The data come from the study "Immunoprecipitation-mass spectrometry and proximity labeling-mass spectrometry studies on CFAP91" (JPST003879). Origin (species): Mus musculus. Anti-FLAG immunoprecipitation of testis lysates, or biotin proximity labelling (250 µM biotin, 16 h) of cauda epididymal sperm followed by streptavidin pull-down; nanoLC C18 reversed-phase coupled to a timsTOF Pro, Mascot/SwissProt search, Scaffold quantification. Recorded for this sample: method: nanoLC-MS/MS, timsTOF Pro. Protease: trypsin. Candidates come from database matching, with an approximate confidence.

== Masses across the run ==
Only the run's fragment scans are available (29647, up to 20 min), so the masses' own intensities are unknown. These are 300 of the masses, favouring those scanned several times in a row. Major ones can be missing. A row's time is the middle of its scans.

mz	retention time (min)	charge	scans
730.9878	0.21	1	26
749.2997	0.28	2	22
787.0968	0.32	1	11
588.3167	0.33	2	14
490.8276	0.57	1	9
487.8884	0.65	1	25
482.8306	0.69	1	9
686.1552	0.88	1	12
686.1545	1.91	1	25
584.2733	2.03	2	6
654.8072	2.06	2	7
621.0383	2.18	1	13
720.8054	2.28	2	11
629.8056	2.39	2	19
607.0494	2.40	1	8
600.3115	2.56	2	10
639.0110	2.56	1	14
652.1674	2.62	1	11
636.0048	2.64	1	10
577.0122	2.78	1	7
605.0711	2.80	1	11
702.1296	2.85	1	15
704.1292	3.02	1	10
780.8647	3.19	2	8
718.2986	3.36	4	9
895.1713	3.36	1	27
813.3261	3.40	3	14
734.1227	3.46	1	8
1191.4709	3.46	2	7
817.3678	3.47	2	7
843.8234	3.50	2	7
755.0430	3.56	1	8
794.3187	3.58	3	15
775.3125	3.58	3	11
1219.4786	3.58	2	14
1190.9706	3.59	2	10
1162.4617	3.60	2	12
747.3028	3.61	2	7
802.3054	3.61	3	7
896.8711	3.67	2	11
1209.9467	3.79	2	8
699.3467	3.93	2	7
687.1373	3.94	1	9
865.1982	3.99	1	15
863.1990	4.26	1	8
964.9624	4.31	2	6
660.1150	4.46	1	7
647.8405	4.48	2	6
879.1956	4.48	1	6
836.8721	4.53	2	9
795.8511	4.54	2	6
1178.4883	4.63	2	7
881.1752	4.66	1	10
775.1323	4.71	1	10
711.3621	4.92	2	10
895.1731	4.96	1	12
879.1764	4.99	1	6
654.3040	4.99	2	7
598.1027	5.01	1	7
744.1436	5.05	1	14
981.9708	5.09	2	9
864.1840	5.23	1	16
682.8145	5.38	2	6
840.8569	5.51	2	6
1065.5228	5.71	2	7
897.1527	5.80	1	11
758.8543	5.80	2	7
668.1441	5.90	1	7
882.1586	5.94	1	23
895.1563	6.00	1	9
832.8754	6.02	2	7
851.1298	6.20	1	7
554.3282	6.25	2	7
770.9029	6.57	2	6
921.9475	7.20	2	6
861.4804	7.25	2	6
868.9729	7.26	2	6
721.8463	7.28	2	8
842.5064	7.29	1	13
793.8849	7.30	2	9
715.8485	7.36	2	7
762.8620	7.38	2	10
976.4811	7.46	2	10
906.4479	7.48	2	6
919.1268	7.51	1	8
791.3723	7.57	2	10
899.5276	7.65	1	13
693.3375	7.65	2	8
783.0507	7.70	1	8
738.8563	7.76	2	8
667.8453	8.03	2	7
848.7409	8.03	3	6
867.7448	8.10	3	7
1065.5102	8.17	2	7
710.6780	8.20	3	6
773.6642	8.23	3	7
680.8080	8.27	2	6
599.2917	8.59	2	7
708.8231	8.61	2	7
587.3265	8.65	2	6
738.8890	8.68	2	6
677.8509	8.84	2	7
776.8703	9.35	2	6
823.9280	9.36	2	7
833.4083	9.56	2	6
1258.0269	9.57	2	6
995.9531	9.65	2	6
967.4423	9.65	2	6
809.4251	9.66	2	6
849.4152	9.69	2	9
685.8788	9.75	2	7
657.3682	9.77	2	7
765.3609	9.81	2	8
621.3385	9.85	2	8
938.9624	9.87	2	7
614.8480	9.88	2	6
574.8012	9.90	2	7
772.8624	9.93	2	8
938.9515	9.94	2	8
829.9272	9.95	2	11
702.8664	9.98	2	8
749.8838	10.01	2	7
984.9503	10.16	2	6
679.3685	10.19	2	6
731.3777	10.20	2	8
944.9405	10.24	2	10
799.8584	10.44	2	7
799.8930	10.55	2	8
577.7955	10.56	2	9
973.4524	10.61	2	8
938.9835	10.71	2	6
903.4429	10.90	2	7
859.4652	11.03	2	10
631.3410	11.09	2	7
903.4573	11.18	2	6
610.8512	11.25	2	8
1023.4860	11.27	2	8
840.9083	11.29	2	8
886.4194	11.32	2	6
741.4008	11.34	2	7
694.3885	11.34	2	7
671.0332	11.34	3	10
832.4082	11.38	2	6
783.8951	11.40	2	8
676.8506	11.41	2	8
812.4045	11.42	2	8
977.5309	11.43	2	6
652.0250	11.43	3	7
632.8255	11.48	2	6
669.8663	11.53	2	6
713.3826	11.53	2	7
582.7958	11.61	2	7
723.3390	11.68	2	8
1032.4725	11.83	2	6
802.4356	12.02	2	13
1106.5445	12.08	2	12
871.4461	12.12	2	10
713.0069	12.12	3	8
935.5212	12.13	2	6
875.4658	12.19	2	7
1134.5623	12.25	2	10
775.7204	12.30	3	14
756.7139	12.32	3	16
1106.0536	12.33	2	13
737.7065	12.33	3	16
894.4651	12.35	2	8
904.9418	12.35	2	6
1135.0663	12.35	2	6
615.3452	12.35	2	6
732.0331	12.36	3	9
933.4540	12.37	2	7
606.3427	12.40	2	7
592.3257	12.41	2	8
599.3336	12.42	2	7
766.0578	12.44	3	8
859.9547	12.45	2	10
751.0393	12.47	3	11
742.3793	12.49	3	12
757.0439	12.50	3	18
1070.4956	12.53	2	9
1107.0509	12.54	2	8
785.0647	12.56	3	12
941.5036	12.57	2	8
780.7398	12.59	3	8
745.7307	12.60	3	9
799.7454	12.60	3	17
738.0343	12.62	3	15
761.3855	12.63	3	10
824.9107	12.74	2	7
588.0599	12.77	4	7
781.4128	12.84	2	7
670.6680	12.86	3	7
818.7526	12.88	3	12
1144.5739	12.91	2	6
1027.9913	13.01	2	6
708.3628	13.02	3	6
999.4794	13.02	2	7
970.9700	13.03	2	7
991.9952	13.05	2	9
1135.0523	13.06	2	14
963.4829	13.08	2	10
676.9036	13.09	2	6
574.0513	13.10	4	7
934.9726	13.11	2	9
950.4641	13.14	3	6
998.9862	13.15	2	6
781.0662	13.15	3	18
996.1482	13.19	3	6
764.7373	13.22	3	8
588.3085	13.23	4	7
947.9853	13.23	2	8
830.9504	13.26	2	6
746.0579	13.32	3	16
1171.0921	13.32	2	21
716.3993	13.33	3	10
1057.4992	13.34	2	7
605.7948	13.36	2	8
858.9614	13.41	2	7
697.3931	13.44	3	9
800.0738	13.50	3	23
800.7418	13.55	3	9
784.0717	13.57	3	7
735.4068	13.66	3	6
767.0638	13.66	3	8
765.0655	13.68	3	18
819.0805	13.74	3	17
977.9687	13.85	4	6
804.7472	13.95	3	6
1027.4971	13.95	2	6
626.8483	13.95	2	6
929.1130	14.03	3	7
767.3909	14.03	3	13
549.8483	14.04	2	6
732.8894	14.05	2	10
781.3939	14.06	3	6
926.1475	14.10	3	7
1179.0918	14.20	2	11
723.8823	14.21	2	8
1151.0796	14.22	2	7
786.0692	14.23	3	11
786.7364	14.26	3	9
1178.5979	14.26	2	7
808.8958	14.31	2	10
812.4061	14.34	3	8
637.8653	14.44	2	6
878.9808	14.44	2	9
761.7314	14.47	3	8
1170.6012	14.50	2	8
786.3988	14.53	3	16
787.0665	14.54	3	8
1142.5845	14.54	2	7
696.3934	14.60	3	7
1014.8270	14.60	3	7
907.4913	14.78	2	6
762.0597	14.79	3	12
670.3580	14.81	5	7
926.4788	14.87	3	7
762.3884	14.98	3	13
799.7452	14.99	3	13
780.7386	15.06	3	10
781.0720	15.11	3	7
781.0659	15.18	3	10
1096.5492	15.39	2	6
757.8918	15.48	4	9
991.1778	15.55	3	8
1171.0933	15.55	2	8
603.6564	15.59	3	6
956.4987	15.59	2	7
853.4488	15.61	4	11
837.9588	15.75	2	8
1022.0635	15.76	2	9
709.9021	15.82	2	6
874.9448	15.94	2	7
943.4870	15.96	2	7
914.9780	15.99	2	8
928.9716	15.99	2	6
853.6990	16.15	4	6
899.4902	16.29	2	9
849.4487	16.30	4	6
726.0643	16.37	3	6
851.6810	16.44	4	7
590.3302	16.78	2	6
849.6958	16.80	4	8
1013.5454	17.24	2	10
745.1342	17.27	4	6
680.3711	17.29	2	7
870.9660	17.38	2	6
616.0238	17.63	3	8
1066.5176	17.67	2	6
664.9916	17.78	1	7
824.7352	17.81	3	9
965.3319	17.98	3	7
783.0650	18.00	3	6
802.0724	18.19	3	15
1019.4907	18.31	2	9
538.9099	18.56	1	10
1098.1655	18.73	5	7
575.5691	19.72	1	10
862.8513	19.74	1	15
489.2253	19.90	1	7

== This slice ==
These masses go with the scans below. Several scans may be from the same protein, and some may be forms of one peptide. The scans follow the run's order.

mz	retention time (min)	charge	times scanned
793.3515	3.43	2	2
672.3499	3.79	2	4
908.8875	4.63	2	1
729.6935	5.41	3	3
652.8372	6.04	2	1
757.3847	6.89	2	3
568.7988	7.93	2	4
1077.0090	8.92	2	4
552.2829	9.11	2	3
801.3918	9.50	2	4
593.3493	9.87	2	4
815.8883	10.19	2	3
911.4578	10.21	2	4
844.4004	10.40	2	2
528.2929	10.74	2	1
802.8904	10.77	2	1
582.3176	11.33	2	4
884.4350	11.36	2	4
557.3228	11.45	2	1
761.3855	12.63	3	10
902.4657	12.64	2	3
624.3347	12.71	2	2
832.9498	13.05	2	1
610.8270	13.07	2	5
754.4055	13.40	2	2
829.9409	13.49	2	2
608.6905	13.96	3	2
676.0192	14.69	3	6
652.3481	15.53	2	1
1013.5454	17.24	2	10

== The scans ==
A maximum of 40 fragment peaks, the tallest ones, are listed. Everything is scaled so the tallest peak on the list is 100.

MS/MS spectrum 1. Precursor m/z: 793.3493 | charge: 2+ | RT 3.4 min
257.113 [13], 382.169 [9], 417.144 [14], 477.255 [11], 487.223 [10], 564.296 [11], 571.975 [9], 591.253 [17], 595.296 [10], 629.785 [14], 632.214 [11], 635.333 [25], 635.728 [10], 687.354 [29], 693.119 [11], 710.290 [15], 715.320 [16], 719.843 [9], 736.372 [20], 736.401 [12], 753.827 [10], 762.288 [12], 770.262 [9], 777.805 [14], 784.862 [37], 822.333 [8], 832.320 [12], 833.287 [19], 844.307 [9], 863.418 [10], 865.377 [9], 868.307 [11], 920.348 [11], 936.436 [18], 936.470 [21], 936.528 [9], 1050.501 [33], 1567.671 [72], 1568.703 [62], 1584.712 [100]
Annotation: 564.30 -> y5, 635.33 -> y6, 1050.50 -> y10, 833.29 -> b7-NH3
Candidates:
* QDYENAETASTQTK: 0.90
From: G kinase-anchoring protein 1 (Gkap1, Q9JMB0)

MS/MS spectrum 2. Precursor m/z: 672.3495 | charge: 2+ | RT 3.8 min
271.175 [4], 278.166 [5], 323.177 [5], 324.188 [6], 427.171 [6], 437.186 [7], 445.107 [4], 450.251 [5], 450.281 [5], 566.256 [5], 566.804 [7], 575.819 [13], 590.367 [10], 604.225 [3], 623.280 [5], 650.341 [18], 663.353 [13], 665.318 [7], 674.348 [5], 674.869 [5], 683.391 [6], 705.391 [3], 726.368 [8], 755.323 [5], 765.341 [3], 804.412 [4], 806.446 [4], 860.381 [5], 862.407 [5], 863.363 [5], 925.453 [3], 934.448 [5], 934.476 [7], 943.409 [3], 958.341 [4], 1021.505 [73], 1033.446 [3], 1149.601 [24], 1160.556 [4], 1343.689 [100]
Annotation: 934.48 -> y8, 1021.51 -> y9, 1149.60 -> y10, 323.18 -> b2, 755.32 -> b6, 943.41 -> b8, 271.18 -> y2-NH3, 623.28 -> b5-NH3
Candidates:
* (+57.02)-HKSETDTSLIR: 0.55
* H(+57.02)KSETDTSLIR: 0.30
From: T-complex protein 1 subunit zeta (Cct6a, P80317)

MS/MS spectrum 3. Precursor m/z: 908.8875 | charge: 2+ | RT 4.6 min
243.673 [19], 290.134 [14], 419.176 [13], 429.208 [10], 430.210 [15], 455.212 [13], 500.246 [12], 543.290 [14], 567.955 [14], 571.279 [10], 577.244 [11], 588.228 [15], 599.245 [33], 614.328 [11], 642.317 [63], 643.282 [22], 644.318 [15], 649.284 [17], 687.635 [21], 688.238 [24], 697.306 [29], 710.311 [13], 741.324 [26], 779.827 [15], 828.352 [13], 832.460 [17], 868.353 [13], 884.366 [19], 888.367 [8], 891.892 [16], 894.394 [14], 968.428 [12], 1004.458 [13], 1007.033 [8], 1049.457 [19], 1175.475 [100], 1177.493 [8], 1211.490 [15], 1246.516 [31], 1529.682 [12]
Annotation: 290.13 -> y3, 419.18 -> y4, 577.24 -> y6, 1175.48 -> y12, 1246.52 -> y13, 429.21 -> b6, 500.25 -> b7, 571.28 -> b8, 642.32 -> b9, 968.43 -> b12, 543.29 -> a8, 614.33 -> a9
Candidates:
* GASAAAAAAPDNSNAASEPSS: 0.90
From: Selenide, water dikinase 2 (Sephs2, P97364)

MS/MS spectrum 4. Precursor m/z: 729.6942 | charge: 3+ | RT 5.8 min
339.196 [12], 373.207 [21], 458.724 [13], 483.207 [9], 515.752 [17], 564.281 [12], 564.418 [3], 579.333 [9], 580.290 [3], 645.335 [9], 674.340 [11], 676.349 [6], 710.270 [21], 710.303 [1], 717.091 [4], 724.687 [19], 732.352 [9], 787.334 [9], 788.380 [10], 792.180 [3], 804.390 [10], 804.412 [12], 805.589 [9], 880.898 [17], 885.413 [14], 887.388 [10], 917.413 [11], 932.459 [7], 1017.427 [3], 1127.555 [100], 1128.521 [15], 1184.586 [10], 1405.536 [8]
Annotation: 373.21 -> y3, 788.38 -> y8, 917.41 -> y9, 515.75 -> y10++, 1127.56 -> y11, 564.28 -> y11++, 676.35 -> b6, 804.41 -> b7, 932.46 -> b8, 804.39 -> y15-H2O++
Candidates:
* (+57.02)-GPRPPNQQQPIEGSDGVEPK: 0.35
From: Y-box-binding protein 2 (Ybx2, Q9Z2C8), if the peptide is right

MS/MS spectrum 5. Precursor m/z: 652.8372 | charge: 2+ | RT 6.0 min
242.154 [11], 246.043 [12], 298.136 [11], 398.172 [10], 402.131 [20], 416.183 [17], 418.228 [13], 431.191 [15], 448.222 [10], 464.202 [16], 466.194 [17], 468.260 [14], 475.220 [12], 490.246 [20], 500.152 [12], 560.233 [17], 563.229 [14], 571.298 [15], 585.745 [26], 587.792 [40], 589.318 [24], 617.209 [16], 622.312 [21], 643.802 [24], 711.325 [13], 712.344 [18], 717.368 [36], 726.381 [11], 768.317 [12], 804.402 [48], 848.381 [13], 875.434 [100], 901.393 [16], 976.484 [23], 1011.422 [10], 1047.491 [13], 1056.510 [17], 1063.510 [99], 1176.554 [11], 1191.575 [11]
Annotation: 490.25 -> y4, 589.32 -> y5, 717.37 -> y6, 804.40 -> y7, 875.43 -> y8, 976.48 -> y9, 1063.51 -> y10, 1191.58 -> y11, 242.15 -> b2, 571.30 -> y5-H2O, 587.79 -> y11-NH3++
Candidates:
* LQSTASQVDDLK: 0.99
From: Dynein axonemal heavy chain 17 (Dnah17, Q69Z23)

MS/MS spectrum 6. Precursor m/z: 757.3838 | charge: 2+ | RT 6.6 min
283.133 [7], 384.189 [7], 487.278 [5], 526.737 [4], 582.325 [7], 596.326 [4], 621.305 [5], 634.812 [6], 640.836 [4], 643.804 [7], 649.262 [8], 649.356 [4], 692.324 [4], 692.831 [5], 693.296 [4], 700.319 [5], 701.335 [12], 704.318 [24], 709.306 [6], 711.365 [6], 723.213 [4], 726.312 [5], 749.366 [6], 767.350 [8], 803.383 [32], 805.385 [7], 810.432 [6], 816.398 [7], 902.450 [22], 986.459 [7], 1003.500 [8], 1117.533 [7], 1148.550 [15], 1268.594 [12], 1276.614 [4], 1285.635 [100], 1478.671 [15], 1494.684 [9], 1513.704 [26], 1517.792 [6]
Annotation: 704.32 -> y6, 803.38 -> y7, 902.45 -> y8, 1003.50 -> y9, 1117.53 -> y10, 1285.64 -> y12, 711.37 -> b7, 810.43 -> b8, 1268.59 -> y12-NH3, 634.81 -> y12-NH3++, 692.32 -> y13-NH3++, 582.33 -> internal PANTVV, 692.83 -> y13-NH3++ M+1
Candidates:
* IDPANTVVQNDAEK: 0.90
From: Dynein axonemal assembly factor 4 (Dnaaf4, Q8R368)

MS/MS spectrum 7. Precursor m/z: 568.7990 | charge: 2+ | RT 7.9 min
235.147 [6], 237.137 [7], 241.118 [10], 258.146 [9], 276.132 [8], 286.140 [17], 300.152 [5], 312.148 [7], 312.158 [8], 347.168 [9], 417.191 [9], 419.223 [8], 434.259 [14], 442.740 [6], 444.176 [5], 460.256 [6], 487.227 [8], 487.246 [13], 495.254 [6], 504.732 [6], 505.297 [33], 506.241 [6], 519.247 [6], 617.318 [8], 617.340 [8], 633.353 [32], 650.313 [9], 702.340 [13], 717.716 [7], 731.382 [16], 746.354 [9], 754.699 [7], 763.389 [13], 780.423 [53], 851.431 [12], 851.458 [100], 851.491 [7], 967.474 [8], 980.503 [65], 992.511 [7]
Annotation: 434.26 -> y4, 505.30 -> y5, 633.35 -> y6, 780.42 -> y7, 851.46 -> y8, 980.50 -> y9, 286.14 -> b2, 763.39 -> y7-NH3, 258.15 -> a2, 276.13 -> internal FQ, 347.17 -> internal AFQ
Candidates:
* (+57.02)-VEAFQASLSK: 0.85
From: Phosphoglycerate kinase 2 (Pgk2, P09041)

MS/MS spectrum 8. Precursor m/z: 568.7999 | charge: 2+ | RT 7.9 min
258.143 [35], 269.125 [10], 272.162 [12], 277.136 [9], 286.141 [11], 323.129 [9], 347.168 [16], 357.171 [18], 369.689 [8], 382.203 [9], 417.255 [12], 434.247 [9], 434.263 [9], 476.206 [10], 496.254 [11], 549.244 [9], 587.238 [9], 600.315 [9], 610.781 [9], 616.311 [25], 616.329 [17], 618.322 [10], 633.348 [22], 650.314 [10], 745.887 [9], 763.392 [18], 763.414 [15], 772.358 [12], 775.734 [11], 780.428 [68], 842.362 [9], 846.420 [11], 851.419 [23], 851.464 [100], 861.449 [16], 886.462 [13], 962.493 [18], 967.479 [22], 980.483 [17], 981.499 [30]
Annotation: 434.26 -> y4, 633.35 -> y6, 780.43 -> y7, 851.46 -> y8, 286.14 -> b2, 357.17 -> b3, 616.33 -> y6-NH3, 763.39 -> y7-NH3, 382.20 -> y7-NH3++, 962.49 -> y9-H2O, 772.36 -> b7-H2O, 258.14 -> a2, 272.16 -> internal ASL
Candidates:
* (+57.02)-VEAFQASLSK: 0.40
From: Phosphoglycerate kinase 2 (Pgk2, P09041), if the peptide is right

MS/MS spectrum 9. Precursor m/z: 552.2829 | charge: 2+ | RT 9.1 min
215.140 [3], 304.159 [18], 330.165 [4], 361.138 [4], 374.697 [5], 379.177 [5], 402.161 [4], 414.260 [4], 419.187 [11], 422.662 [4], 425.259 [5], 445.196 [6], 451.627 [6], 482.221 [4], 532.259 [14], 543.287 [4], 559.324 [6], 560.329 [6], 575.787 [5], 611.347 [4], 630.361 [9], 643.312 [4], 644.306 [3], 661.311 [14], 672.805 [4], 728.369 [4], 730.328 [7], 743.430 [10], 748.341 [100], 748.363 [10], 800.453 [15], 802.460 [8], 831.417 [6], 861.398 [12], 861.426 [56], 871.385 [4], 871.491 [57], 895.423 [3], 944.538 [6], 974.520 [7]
Annotation: 304.16 -> y2, 419.19 -> y3, 661.31 -> y5, 748.34 -> y6, 861.43 -> y7, 402.16 -> y3-NH3, 730.33 -> y6-H2O, 215.14 -> a2, 330.17 -> internal ISE
Candidates:
* ELISELDER: 0.99
From: Serine protease inhibitor A3K (Serpina3k, P07759)

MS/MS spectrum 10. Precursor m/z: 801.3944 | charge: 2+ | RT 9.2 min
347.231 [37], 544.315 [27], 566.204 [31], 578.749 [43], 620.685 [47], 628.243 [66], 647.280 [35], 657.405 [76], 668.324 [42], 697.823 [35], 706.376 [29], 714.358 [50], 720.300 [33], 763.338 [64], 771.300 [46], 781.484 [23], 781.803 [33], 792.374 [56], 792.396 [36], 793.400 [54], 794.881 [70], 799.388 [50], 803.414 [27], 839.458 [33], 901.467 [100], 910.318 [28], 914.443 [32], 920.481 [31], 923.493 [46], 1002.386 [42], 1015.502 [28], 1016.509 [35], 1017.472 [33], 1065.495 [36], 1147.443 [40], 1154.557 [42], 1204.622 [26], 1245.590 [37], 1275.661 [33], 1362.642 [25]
Annotation: 544.32 -> y5, 657.41 -> y6, 901.47 -> y8, 1015.50 -> y9, 1245.59 -> y11, 792.40 -> parent-H2O++, 1016.51 -> y9 M+1
Candidates:
* QLDETNDELGQIAR: 0.90
From: Testis-specific gene 10 protein (Tsga10, Q6NY15)

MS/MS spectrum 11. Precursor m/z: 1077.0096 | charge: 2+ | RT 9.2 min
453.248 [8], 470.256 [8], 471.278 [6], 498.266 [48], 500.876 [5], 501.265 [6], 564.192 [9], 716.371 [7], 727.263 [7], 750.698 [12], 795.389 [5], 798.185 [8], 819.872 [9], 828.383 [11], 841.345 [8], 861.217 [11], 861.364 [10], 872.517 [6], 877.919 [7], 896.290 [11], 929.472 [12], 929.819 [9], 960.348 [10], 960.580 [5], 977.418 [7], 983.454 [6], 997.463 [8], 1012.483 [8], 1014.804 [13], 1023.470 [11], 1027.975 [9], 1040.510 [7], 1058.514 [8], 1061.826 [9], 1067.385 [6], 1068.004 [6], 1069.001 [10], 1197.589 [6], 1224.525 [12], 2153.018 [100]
Annotation: 716.37 -> y6, 929.47 -> y8, 1058.51 -> y9, 828.38 -> y15++, 877.92 -> y16++, 498.27 -> b4, 795.39 -> b7, 1224.53 -> b11, 1040.51 -> y9-H2O, 819.87 -> y15-NH3++, 983.45 -> y18-NH3++, 1068.00 -> parent-H2O++, 2153.02 -> parent
Candidates:
* (+57.02)-INNVPAEGENEVNNELANR: 0.40
From: CYFIP-related Rac1 interactor B (Cyrib, Q921M7), if the peptide is right

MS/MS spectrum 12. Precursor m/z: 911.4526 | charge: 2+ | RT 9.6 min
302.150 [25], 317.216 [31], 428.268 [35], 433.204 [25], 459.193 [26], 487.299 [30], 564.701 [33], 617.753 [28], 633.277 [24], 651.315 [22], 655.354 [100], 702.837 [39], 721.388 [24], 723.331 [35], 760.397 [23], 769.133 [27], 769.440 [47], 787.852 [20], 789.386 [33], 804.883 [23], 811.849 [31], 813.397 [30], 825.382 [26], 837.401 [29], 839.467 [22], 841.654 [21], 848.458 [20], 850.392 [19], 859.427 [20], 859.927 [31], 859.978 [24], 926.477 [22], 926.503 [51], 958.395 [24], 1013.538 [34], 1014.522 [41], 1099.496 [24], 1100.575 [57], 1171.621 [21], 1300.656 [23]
Annotation: 655.35 -> y6, 839.47 -> y8, 926.50 -> y9, 1013.54 -> y10, 1100.58 -> y11, 1171.62 -> y12, 1300.66 -> y13, 633.28 -> b6-H2O
Candidates:
* ASSYLEASSSALPAPQSR: 0.90
From: Dedicator of cytokinesis 6 (Dock6, A0A1L1SQR4)

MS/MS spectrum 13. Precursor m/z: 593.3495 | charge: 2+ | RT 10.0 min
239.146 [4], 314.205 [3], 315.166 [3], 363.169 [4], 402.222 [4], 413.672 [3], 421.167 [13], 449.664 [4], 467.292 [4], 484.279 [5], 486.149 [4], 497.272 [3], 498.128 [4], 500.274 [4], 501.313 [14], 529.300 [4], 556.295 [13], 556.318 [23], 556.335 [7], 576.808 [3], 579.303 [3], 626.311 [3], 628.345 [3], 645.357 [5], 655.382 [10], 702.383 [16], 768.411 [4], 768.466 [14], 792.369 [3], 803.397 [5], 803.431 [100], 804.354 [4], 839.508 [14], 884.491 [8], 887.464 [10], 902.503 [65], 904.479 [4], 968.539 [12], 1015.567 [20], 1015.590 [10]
Annotation: 501.31 -> y5, 645.36 -> y7, 702.38 -> y8, 803.43 -> y9, 402.22 -> y9++, 902.50 -> y10, 1015.59 -> y11, 484.28 -> y5-NH3, 628.35 -> y7-NH3, 884.49 -> y10-H2O, 314.21 -> internal LVT, 315.17 -> internal VTGG
Candidates:
* (+57.02)-ILVTGGSGLVGR: 0.85
From: GDP-L-fucose synthase (Gfus, P23591)

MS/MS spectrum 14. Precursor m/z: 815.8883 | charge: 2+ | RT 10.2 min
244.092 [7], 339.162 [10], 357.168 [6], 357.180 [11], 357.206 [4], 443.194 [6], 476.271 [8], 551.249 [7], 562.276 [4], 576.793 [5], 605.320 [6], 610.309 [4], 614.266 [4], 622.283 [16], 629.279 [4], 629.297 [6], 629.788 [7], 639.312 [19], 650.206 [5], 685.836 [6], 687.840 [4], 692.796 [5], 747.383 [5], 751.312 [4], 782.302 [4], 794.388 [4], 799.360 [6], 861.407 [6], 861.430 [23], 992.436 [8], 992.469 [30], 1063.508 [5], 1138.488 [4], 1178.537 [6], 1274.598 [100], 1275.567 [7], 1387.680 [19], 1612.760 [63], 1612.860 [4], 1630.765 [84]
Annotation: 476.27 -> y4, 605.32 -> y5, 747.38 -> y7, 861.43 -> y8, 992.47 -> y9, 1063.51 -> y10, 1274.60 -> y12, 1387.68 -> y13, 244.09 -> b2, 357.18 -> b3, 639.31 -> b6, 629.30 -> y12-NH3++, 685.84 -> y13-NH3++, 339.16 -> b3-H2O, 551.25 -> b5-NH3, 622.28 -> b6-NH3, 1138.49 -> b11-NH3, 1630.77 -> parent
Candidates:
* QDLPNAMNAAEITDK: 0.99
From: ADP-ribosylation factor 1 (Arf1, P84078) (or a close relative)

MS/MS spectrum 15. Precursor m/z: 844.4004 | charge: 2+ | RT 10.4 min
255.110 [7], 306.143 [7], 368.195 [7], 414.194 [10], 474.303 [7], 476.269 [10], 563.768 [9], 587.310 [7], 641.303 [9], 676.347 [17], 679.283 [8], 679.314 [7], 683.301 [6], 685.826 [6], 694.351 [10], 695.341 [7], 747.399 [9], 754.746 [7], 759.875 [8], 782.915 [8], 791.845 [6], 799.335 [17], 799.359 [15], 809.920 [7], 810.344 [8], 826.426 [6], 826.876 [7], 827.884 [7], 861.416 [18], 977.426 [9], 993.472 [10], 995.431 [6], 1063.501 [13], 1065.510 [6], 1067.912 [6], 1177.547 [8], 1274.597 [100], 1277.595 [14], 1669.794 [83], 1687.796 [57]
Against scan 14, this peptide measures about 57.02 Da heavier. The peaks in common include that scan's y4, y8, y10 and y12. Shifted by that mass: scan 14's b3 to 414.19.
Annotation: 476.27 -> y4, 676.35 -> y6, 861.42 -> y8, 1063.50 -> y10, 1177.55 -> y11, 1274.60 -> y12, 694.35 -> y13++, 414.19 -> b3, 685.83 -> y13-NH3++, 810.34 -> b7-NH3, 1687.80 -> parent
Candidates:
* (+57.02)-QDLPNAMNAAEITDK: 0.65
* QD(+57.02)LPNAMNAAEITDK: 0.05
From: ADP-ribosylation factor 1 (Arf1, P84078) (or a close relative), if the peptide is right

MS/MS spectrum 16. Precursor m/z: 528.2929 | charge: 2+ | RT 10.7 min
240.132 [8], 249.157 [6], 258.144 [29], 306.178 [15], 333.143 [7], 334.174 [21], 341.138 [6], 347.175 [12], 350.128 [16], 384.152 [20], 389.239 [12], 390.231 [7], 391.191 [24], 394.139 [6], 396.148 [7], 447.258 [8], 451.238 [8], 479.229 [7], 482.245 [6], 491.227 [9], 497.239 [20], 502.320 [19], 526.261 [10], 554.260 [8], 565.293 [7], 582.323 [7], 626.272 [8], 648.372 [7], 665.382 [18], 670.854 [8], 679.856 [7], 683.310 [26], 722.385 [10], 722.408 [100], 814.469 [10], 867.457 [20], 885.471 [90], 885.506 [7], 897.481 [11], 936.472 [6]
Annotation: 389.24 -> y3, 502.32 -> y4, 665.38 -> y5, 722.41 -> y6, 885.47 -> y7, 334.17 -> b2, 391.19 -> b3, 554.26 -> b4, 258.14 -> y2-H2O, 867.46 -> y7-H2O, 306.18 -> a2, 526.26 -> a4, 384.15 -> internal YGY, 447.26 -> internal GYLI, 497.24 -> internal YGYL
Candidates:
* (+57.02)-LYGYLIEK: 0.85
From: Putative malate dehydrogenase 1B (Mdh1b, Q5F204)

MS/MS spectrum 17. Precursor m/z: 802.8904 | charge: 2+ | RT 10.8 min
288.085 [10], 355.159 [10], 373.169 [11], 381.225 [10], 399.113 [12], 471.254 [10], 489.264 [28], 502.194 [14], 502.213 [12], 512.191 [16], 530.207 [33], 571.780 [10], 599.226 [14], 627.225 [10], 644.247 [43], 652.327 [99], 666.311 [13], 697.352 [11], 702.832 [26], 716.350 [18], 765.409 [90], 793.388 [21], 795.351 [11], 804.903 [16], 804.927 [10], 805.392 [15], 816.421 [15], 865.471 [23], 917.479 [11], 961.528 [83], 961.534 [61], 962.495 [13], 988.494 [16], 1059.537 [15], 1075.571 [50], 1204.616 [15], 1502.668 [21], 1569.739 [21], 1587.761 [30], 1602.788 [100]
Annotation: 489.26 -> y5, 652.33 -> y6, 765.41 -> y7, 961.53 -> y9, 1075.57 -> y10, 1204.62 -> y11, 530.21 -> b5, 644.25 -> b6, 512.19 -> b5-H2O, 627.23 -> b6-NH3, 502.21 -> a5
Candidates:
* DGDLENPVLYN(+0.98)GAVK: 0.95
From: Endoplasmic reticulum resident protein 29 (Erp29, P57759)

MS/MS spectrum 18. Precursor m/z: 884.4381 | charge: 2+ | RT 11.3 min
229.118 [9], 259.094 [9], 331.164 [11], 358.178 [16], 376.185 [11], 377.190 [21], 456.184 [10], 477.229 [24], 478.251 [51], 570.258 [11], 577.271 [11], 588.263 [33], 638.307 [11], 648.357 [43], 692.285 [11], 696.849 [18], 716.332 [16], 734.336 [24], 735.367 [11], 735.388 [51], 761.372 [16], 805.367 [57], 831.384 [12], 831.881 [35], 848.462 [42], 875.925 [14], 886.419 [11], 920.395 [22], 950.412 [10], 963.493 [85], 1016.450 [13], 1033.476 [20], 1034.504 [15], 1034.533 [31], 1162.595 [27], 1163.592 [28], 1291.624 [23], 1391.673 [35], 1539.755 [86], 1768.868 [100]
Annotation: 478.25 -> y4, 648.36 -> y6, 735.39 -> y7, 848.46 -> y8, 963.49 -> y9, 1034.53 -> y10, 1162.60 -> y11, 1291.62 -> y12, 696.85 -> y13++, 1539.76 -> y14, 229.12 -> b2, 376.19 -> b3, 477.23 -> b4, 734.34 -> b6, 805.37 -> b7, 920.40 -> b8, 1033.48 -> b9, 1391.67 -> b13, 761.37 -> y14-H2O++, 358.18 -> b3-H2O, 588.26 -> b5-H2O, 716.33 -> b6-H2O, 1016.45 -> b9-NH3, 875.93 -> parent-NH3++, 1163.59 -> y11 M+1
Candidates:
* EVFTEQADLSGITETK: 0.99
From: Serine protease inhibitor A3K (Serpina3k, P07759)

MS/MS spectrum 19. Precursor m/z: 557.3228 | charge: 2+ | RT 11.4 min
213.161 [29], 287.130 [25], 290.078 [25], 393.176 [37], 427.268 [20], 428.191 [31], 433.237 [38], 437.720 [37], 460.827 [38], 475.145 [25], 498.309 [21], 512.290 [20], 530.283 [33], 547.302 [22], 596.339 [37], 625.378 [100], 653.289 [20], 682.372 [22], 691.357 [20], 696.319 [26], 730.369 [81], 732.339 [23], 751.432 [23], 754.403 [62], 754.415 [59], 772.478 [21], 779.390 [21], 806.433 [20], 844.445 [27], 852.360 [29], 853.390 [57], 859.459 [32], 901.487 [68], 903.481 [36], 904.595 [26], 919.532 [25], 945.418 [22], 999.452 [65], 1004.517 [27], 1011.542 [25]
Annotation: 512.29 -> y4, 625.38 -> y5, 754.42 -> y6, 901.49 -> y7, 213.16 -> b2
Candidates:
* LVFEISHLR: 0.80
From: Dynein axonemal heavy chain 17 (Dnah17, Q69Z23), if the peptide is right

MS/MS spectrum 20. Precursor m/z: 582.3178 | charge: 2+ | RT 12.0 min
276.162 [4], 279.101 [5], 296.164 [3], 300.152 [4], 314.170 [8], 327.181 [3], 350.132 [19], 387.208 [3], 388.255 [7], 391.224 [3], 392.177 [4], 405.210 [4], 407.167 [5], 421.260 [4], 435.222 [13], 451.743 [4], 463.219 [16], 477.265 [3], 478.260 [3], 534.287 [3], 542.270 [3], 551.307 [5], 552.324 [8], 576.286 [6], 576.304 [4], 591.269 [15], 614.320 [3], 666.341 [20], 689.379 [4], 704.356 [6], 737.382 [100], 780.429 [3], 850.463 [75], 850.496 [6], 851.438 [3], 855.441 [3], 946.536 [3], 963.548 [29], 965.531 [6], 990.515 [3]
Annotation: 388.26 -> y3, 666.34 -> y5, 737.38 -> y6, 850.46 -> y7, 963.55 -> y8, 314.17 -> b3, 534.29 -> y4-NH3, 300.15 -> internal LAD, 350.13 -> internal ADY, 405.21 -> internal YLQ, 463.22 -> internal LADY
Candidates:
* AELLADYLQK: 0.99
From: Putative malate dehydrogenase 1B (Mdh1b, Q5F204)

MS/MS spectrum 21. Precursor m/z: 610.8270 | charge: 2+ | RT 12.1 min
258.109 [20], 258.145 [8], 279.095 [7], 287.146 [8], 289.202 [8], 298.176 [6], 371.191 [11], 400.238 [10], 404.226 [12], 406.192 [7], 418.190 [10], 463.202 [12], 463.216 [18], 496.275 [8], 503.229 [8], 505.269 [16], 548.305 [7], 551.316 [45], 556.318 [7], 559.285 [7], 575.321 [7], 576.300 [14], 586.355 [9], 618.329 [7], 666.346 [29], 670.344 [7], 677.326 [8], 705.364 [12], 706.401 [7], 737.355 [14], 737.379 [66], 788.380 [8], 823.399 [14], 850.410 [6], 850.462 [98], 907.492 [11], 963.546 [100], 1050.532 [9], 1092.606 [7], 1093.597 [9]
Against scan 20, the neutral mass is about 57.02 Da heavier. Shared peaks include scan 20's y5, y6, y7 and y8. Shifted by that mass: that scan's b3 to 371.19.
Annotation: 551.32 -> y4, 666.35 -> y5, 737.38 -> y6, 850.46 -> y7, 963.55 -> y8, 258.11 -> b2, 371.19 -> b3, 670.34 -> b6, 258.15 -> y2-NH3, 279.10 -> internal DY, 463.22 -> internal LADY
Candidates:
* (+57.02)-AELLADYLQK: 0.65
From: Putative malate dehydrogenase 1B (Mdh1b, Q5F204), if the peptide is right

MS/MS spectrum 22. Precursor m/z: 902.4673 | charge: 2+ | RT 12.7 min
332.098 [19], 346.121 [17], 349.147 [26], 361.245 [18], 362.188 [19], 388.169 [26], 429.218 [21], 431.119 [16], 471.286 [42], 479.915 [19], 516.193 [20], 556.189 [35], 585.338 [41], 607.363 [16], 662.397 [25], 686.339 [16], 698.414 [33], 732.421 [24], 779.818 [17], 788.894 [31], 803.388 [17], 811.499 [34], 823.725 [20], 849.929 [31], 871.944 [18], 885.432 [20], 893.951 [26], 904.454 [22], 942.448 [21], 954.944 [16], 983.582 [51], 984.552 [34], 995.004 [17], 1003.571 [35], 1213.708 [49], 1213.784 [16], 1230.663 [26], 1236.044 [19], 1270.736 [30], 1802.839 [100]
Annotation: 471.29 -> y4, 585.34 -> y5, 698.41 -> y6, 811.50 -> y7, 983.58 -> y9, 1230.66 -> y11, 788.89 -> y14++, 388.17 -> b3, 893.95 -> parent-NH3++
Candidates:
* NLC(+57.02)SVSC(+57.02)TALLNPNLK: 0.90
From: Lysozyme-like protein 4 (Lyzl4, Q9D925)

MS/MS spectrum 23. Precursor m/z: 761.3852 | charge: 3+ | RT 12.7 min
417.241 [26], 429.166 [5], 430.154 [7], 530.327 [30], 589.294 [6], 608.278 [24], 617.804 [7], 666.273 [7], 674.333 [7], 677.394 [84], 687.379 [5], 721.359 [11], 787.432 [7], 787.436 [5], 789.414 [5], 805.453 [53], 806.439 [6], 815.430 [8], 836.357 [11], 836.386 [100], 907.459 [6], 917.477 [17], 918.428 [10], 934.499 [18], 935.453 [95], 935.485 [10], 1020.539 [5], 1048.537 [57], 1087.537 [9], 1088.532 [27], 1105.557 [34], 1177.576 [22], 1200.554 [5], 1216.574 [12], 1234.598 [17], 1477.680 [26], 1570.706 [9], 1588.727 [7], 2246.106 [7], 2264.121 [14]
Annotation: 1105.56 -> y9, 1234.60 -> y10, 617.80 -> y10++, 674.33 -> y11++, 935.45 -> b8, 1048.54 -> b9, 1177.58 -> b10, 589.29 -> b10++, 1087.54 -> y9-H2O, 1088.53 -> y9-NH3, 1216.57 -> y10-H2O, 918.43 -> b8-NH3, 907.46 -> a8, 1020.54 -> a9
Candidates:
* GRLN(+0.98)YKSDLEDITDLIEMR: 0.35
From: Dynein axonemal heavy chain 17 (Dnah17, Q69Z23), if the peptide is right

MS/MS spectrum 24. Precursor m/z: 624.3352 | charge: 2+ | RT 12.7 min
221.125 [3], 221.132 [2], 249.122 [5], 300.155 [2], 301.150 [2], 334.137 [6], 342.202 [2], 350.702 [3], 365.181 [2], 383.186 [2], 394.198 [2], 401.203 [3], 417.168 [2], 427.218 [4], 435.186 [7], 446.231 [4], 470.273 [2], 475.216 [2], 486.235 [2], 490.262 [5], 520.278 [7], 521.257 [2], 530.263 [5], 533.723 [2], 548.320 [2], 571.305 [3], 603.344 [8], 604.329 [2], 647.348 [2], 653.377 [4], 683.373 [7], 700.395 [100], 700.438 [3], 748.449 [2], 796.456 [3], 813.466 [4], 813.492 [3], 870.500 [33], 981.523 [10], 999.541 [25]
Annotation: 490.26 -> y4, 603.34 -> y5, 700.40 -> y6, 350.70 -> y6++, 870.50 -> y8, 999.54 -> y9, 249.12 -> b2, 435.19 -> b4, 683.37 -> y6-NH3, 796.46 -> y7-NH3, 981.52 -> y9-H2O, 530.26 -> b5-H2O, 300.16 -> internal EGL, 334.14 -> internal FEG, 427.22 -> internal PLSE
Candidates:
* TFEGLPLSEVR: 0.99
From: Radial spoke head protein 9 homolog (Rsph9, Q9D9V4)

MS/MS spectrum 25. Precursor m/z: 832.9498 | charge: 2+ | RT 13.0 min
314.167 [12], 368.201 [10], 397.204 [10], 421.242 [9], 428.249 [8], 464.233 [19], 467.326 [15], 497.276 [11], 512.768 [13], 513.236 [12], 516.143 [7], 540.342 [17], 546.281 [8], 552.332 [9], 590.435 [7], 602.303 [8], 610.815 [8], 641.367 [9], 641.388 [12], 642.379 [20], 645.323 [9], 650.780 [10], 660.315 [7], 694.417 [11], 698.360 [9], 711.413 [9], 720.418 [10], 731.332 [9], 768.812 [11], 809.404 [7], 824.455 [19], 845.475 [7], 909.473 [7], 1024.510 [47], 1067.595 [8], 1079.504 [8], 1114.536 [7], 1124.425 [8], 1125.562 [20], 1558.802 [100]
Annotation: 660.32 -> y6, 731.33 -> y7, 464.23 -> y9++, 1024.51 -> y10, 512.77 -> y10++, 1125.56 -> y11, 314.17 -> b3, 540.34 -> b5, 641.39 -> b6, 610.82 -> y12-H2O++, 720.42 -> b7-H2O, 824.46 -> parent-NH3++
Candidates:
* ALELLTPPVADNANAR: 0.90
From: Dynein axonemal assembly factor 4 (Dnaaf4, Q8R368)

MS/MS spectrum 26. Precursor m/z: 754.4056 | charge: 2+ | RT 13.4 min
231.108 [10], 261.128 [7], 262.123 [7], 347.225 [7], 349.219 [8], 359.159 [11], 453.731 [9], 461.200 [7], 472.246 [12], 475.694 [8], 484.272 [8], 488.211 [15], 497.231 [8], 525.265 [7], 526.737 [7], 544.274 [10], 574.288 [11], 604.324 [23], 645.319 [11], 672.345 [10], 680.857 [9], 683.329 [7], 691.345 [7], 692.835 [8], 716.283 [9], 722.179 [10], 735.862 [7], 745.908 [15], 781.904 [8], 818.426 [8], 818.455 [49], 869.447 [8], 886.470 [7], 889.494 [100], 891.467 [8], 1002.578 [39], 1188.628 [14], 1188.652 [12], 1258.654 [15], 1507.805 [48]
Annotation: 347.23 -> y3, 604.32 -> y5, 818.46 -> y7, 889.49 -> y8, 1002.58 -> y9, 1188.65 -> y11, 680.86 -> y13++, 672.35 -> y13-NH3++, 231.11 -> b2-H2O, 488.21 -> b5-H2O, 886.47 -> b9-H2O, 484.27 -> internal IQEL
Candidates:
* FTAGEIATIQELSK: 0.99
From: Intraflagellar transport-associated protein (Iftap, Q9CQI4)

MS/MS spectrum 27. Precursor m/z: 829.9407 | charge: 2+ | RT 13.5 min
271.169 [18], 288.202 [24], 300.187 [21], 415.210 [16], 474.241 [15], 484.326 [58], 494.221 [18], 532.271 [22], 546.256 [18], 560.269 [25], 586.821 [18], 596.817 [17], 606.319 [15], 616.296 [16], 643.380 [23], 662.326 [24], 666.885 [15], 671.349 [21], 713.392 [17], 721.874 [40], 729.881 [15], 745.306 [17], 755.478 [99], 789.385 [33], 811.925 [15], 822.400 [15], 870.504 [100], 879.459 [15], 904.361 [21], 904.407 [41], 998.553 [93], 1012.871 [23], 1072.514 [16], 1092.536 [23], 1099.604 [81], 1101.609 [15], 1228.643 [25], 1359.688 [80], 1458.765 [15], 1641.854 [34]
Annotation: 288.20 -> y2, 484.33 -> y4, 755.48 -> y7, 870.50 -> y8, 998.55 -> y9, 1099.60 -> y10, 1228.64 -> y11, 1359.69 -> y12, 1458.77 -> y13, 729.88 -> y13++, 300.19 -> b3, 560.27 -> b5, 789.39 -> b7, 904.41 -> b8, 606.32 -> y11-NH3++, 671.35 -> y12-H2O++
Candidates:
* SIVMETQDLASPVLR: 0.99
From: Putative malate dehydrogenase 1B (Mdh1b, Q5F204)

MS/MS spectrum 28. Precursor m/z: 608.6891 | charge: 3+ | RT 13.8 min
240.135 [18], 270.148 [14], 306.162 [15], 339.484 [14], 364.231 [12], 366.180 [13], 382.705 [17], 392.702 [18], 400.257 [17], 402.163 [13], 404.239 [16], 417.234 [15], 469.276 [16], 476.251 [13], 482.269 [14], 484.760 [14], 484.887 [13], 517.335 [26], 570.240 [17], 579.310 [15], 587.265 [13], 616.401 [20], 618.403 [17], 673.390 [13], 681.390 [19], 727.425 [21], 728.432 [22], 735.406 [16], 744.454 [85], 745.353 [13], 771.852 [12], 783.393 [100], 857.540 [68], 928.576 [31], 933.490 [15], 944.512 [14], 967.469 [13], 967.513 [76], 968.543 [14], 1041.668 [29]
Annotation: 517.34 -> y5, 616.40 -> y6, 744.45 -> y7, 857.54 -> y8, 928.58 -> y9, 1041.67 -> y10, 783.39 -> b7, 967.51 -> b9, 727.43 -> y7-NH3
Candidates:
* (+57.02)-SQADKPVLAIQVLGTVK: 0.40
From: Y-box-binding protein 2 (Ybx2, Q9Z2C8), if the peptide is right

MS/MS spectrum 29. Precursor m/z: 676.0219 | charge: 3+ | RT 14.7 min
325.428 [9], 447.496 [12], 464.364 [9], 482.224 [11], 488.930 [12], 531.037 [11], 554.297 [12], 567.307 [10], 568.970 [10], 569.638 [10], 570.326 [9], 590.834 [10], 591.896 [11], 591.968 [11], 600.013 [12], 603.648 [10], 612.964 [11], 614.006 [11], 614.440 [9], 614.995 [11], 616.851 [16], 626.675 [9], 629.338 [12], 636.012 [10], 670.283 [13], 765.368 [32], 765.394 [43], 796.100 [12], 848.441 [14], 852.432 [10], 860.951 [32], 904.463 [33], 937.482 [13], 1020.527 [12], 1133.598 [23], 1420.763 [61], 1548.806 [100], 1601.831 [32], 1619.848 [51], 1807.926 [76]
Annotation: nothing assigned
Candidates: no confident match

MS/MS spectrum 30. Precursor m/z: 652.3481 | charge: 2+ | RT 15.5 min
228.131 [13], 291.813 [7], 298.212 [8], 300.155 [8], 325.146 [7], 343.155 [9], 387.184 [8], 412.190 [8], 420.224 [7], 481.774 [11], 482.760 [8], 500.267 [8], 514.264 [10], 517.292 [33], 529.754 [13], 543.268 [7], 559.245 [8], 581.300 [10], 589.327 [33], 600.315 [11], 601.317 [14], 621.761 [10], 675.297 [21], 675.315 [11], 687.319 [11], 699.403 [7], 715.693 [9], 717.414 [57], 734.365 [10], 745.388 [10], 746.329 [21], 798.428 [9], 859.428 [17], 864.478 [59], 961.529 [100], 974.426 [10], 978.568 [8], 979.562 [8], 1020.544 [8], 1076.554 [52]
Annotation: 517.29 -> y5, 717.41 -> y7, 864.48 -> y8, 961.53 -> y9, 1076.55 -> y10, 228.13 -> b2, 343.16 -> b3, 500.27 -> y5-NH3, 699.40 -> y7-H2O, 325.15 -> b3-H2O, 300.16 -> internal LDA, 387.18 -> internal SLDA
Candidates:
* (+57.02)-GIDPFSLDALAK: 0.30
From: T-complex protein 1 subunit zeta (Cct6a, P80317), if the peptide is right

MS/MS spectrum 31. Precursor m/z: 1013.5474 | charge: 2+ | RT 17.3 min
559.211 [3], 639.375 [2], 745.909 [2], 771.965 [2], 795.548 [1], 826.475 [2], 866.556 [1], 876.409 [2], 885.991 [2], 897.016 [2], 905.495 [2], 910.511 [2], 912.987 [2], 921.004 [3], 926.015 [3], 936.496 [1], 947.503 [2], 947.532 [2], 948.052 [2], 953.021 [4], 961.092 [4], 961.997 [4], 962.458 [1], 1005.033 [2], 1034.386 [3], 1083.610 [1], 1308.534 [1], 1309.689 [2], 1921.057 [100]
Annotation: nothing assigned
Candidates: unknown

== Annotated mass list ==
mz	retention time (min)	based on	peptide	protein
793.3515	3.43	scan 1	QDYENAETASTQTK	Gkap1
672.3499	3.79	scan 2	(+57.02)-HKSETDTSLIR (site uncertain)	Cct6a
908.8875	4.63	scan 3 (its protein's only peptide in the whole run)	GASAAAAAAPDNSNAASEPSS	Sephs2 (rests on one peptide)
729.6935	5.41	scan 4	(+57.02)-GPRPPNQQQPIEGSDGVEPK (only a guess)	Ybx2, if the peptide is right
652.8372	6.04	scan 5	LQSTASQVDDLK	Dnah17
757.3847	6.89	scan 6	IDPANTVVQNDAEK	Dnaaf4
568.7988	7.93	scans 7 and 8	(+57.02)-VEAFQASLSK	Pgk2
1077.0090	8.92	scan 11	(+57.02)-INNVPAEGENEVNNELANR (only a guess)	Cyrib, if the peptide is right
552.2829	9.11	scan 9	ELISELDER	Serpina3k
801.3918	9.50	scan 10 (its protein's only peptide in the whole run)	QLDETNDELGQIAR	Tsga10 (rests on one peptide)
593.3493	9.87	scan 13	(+57.02)-ILVTGGSGLVGR	Gfus
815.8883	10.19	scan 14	QDLPNAMNAAEITDK	Arf1 (or a close relative)
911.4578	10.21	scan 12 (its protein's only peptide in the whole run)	ASSYLEASSSALPAPQSR	Dock6 (rests on one peptide)
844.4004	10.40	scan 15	(+57.02)-QDLPNAMNAAEITDK (uncertain)	Arf1 (or a close relative), if the peptide is right
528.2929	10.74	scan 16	(+57.02)-LYGYLIEK	Mdh1b
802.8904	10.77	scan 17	DGDLENPVLYN(+0.98)GAVK	Erp29
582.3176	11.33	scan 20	AELLADYLQK	Mdh1b
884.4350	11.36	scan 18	EVFTEQADLSGITETK	Serpina3k
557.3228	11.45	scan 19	LVFEISHLR (uncertain)	Dnah17, if the peptide is right
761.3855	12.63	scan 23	GRLN(+0.98)YKSDLEDITDLIEMR (only a guess)	Dnah17, if the peptide is right
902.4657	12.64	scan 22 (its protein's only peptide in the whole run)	NLC(+57.02)SVSC(+57.02)TALLNPNLK	Lyzl4 (rests on one peptide)
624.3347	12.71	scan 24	TFEGLPLSEVR	Rsph9
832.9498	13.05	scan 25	ALELLTPPVADNANAR	Dnaaf4
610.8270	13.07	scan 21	(+57.02)-AELLADYLQK (uncertain)	Mdh1b, if the peptide is right
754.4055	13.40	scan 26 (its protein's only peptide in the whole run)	FTAGEIATIQELSK	Iftap (rests on one peptide)
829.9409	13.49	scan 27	SIVMETQDLASPVLR	Mdh1b
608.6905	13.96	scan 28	(+57.02)-SQADKPVLAIQVLGTVK (only a guess)	Ybx2, if the peptide is right
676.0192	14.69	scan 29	no label	-
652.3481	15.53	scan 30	(+57.02)-GIDPFSLDALAK (only a guess)	Cct6a, if the peptide is right
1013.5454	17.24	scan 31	no label	-

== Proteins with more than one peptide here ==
- Scans 6 and 25: 2 peptides of Dynein axonemal assembly factor 4 (Dnaaf4, Q8R368). These scans cover residues 348-363 and 393-406 of its 420 residues.
- Scans 9 and 18: 2 peptides of Serine protease inhibitor A3K (Serpina3k, P07759). These scans cover residues 193-201 and 335-350 of its 418 residues.
- Scans 16, 20 and 27: 3 peptides of Putative malate dehydrogenase 1B (Mdh1b, Q5F204). These scans cover residues 18-27, 179-193 and 238-245 of its 500 residues. Scan 21 may belong here too.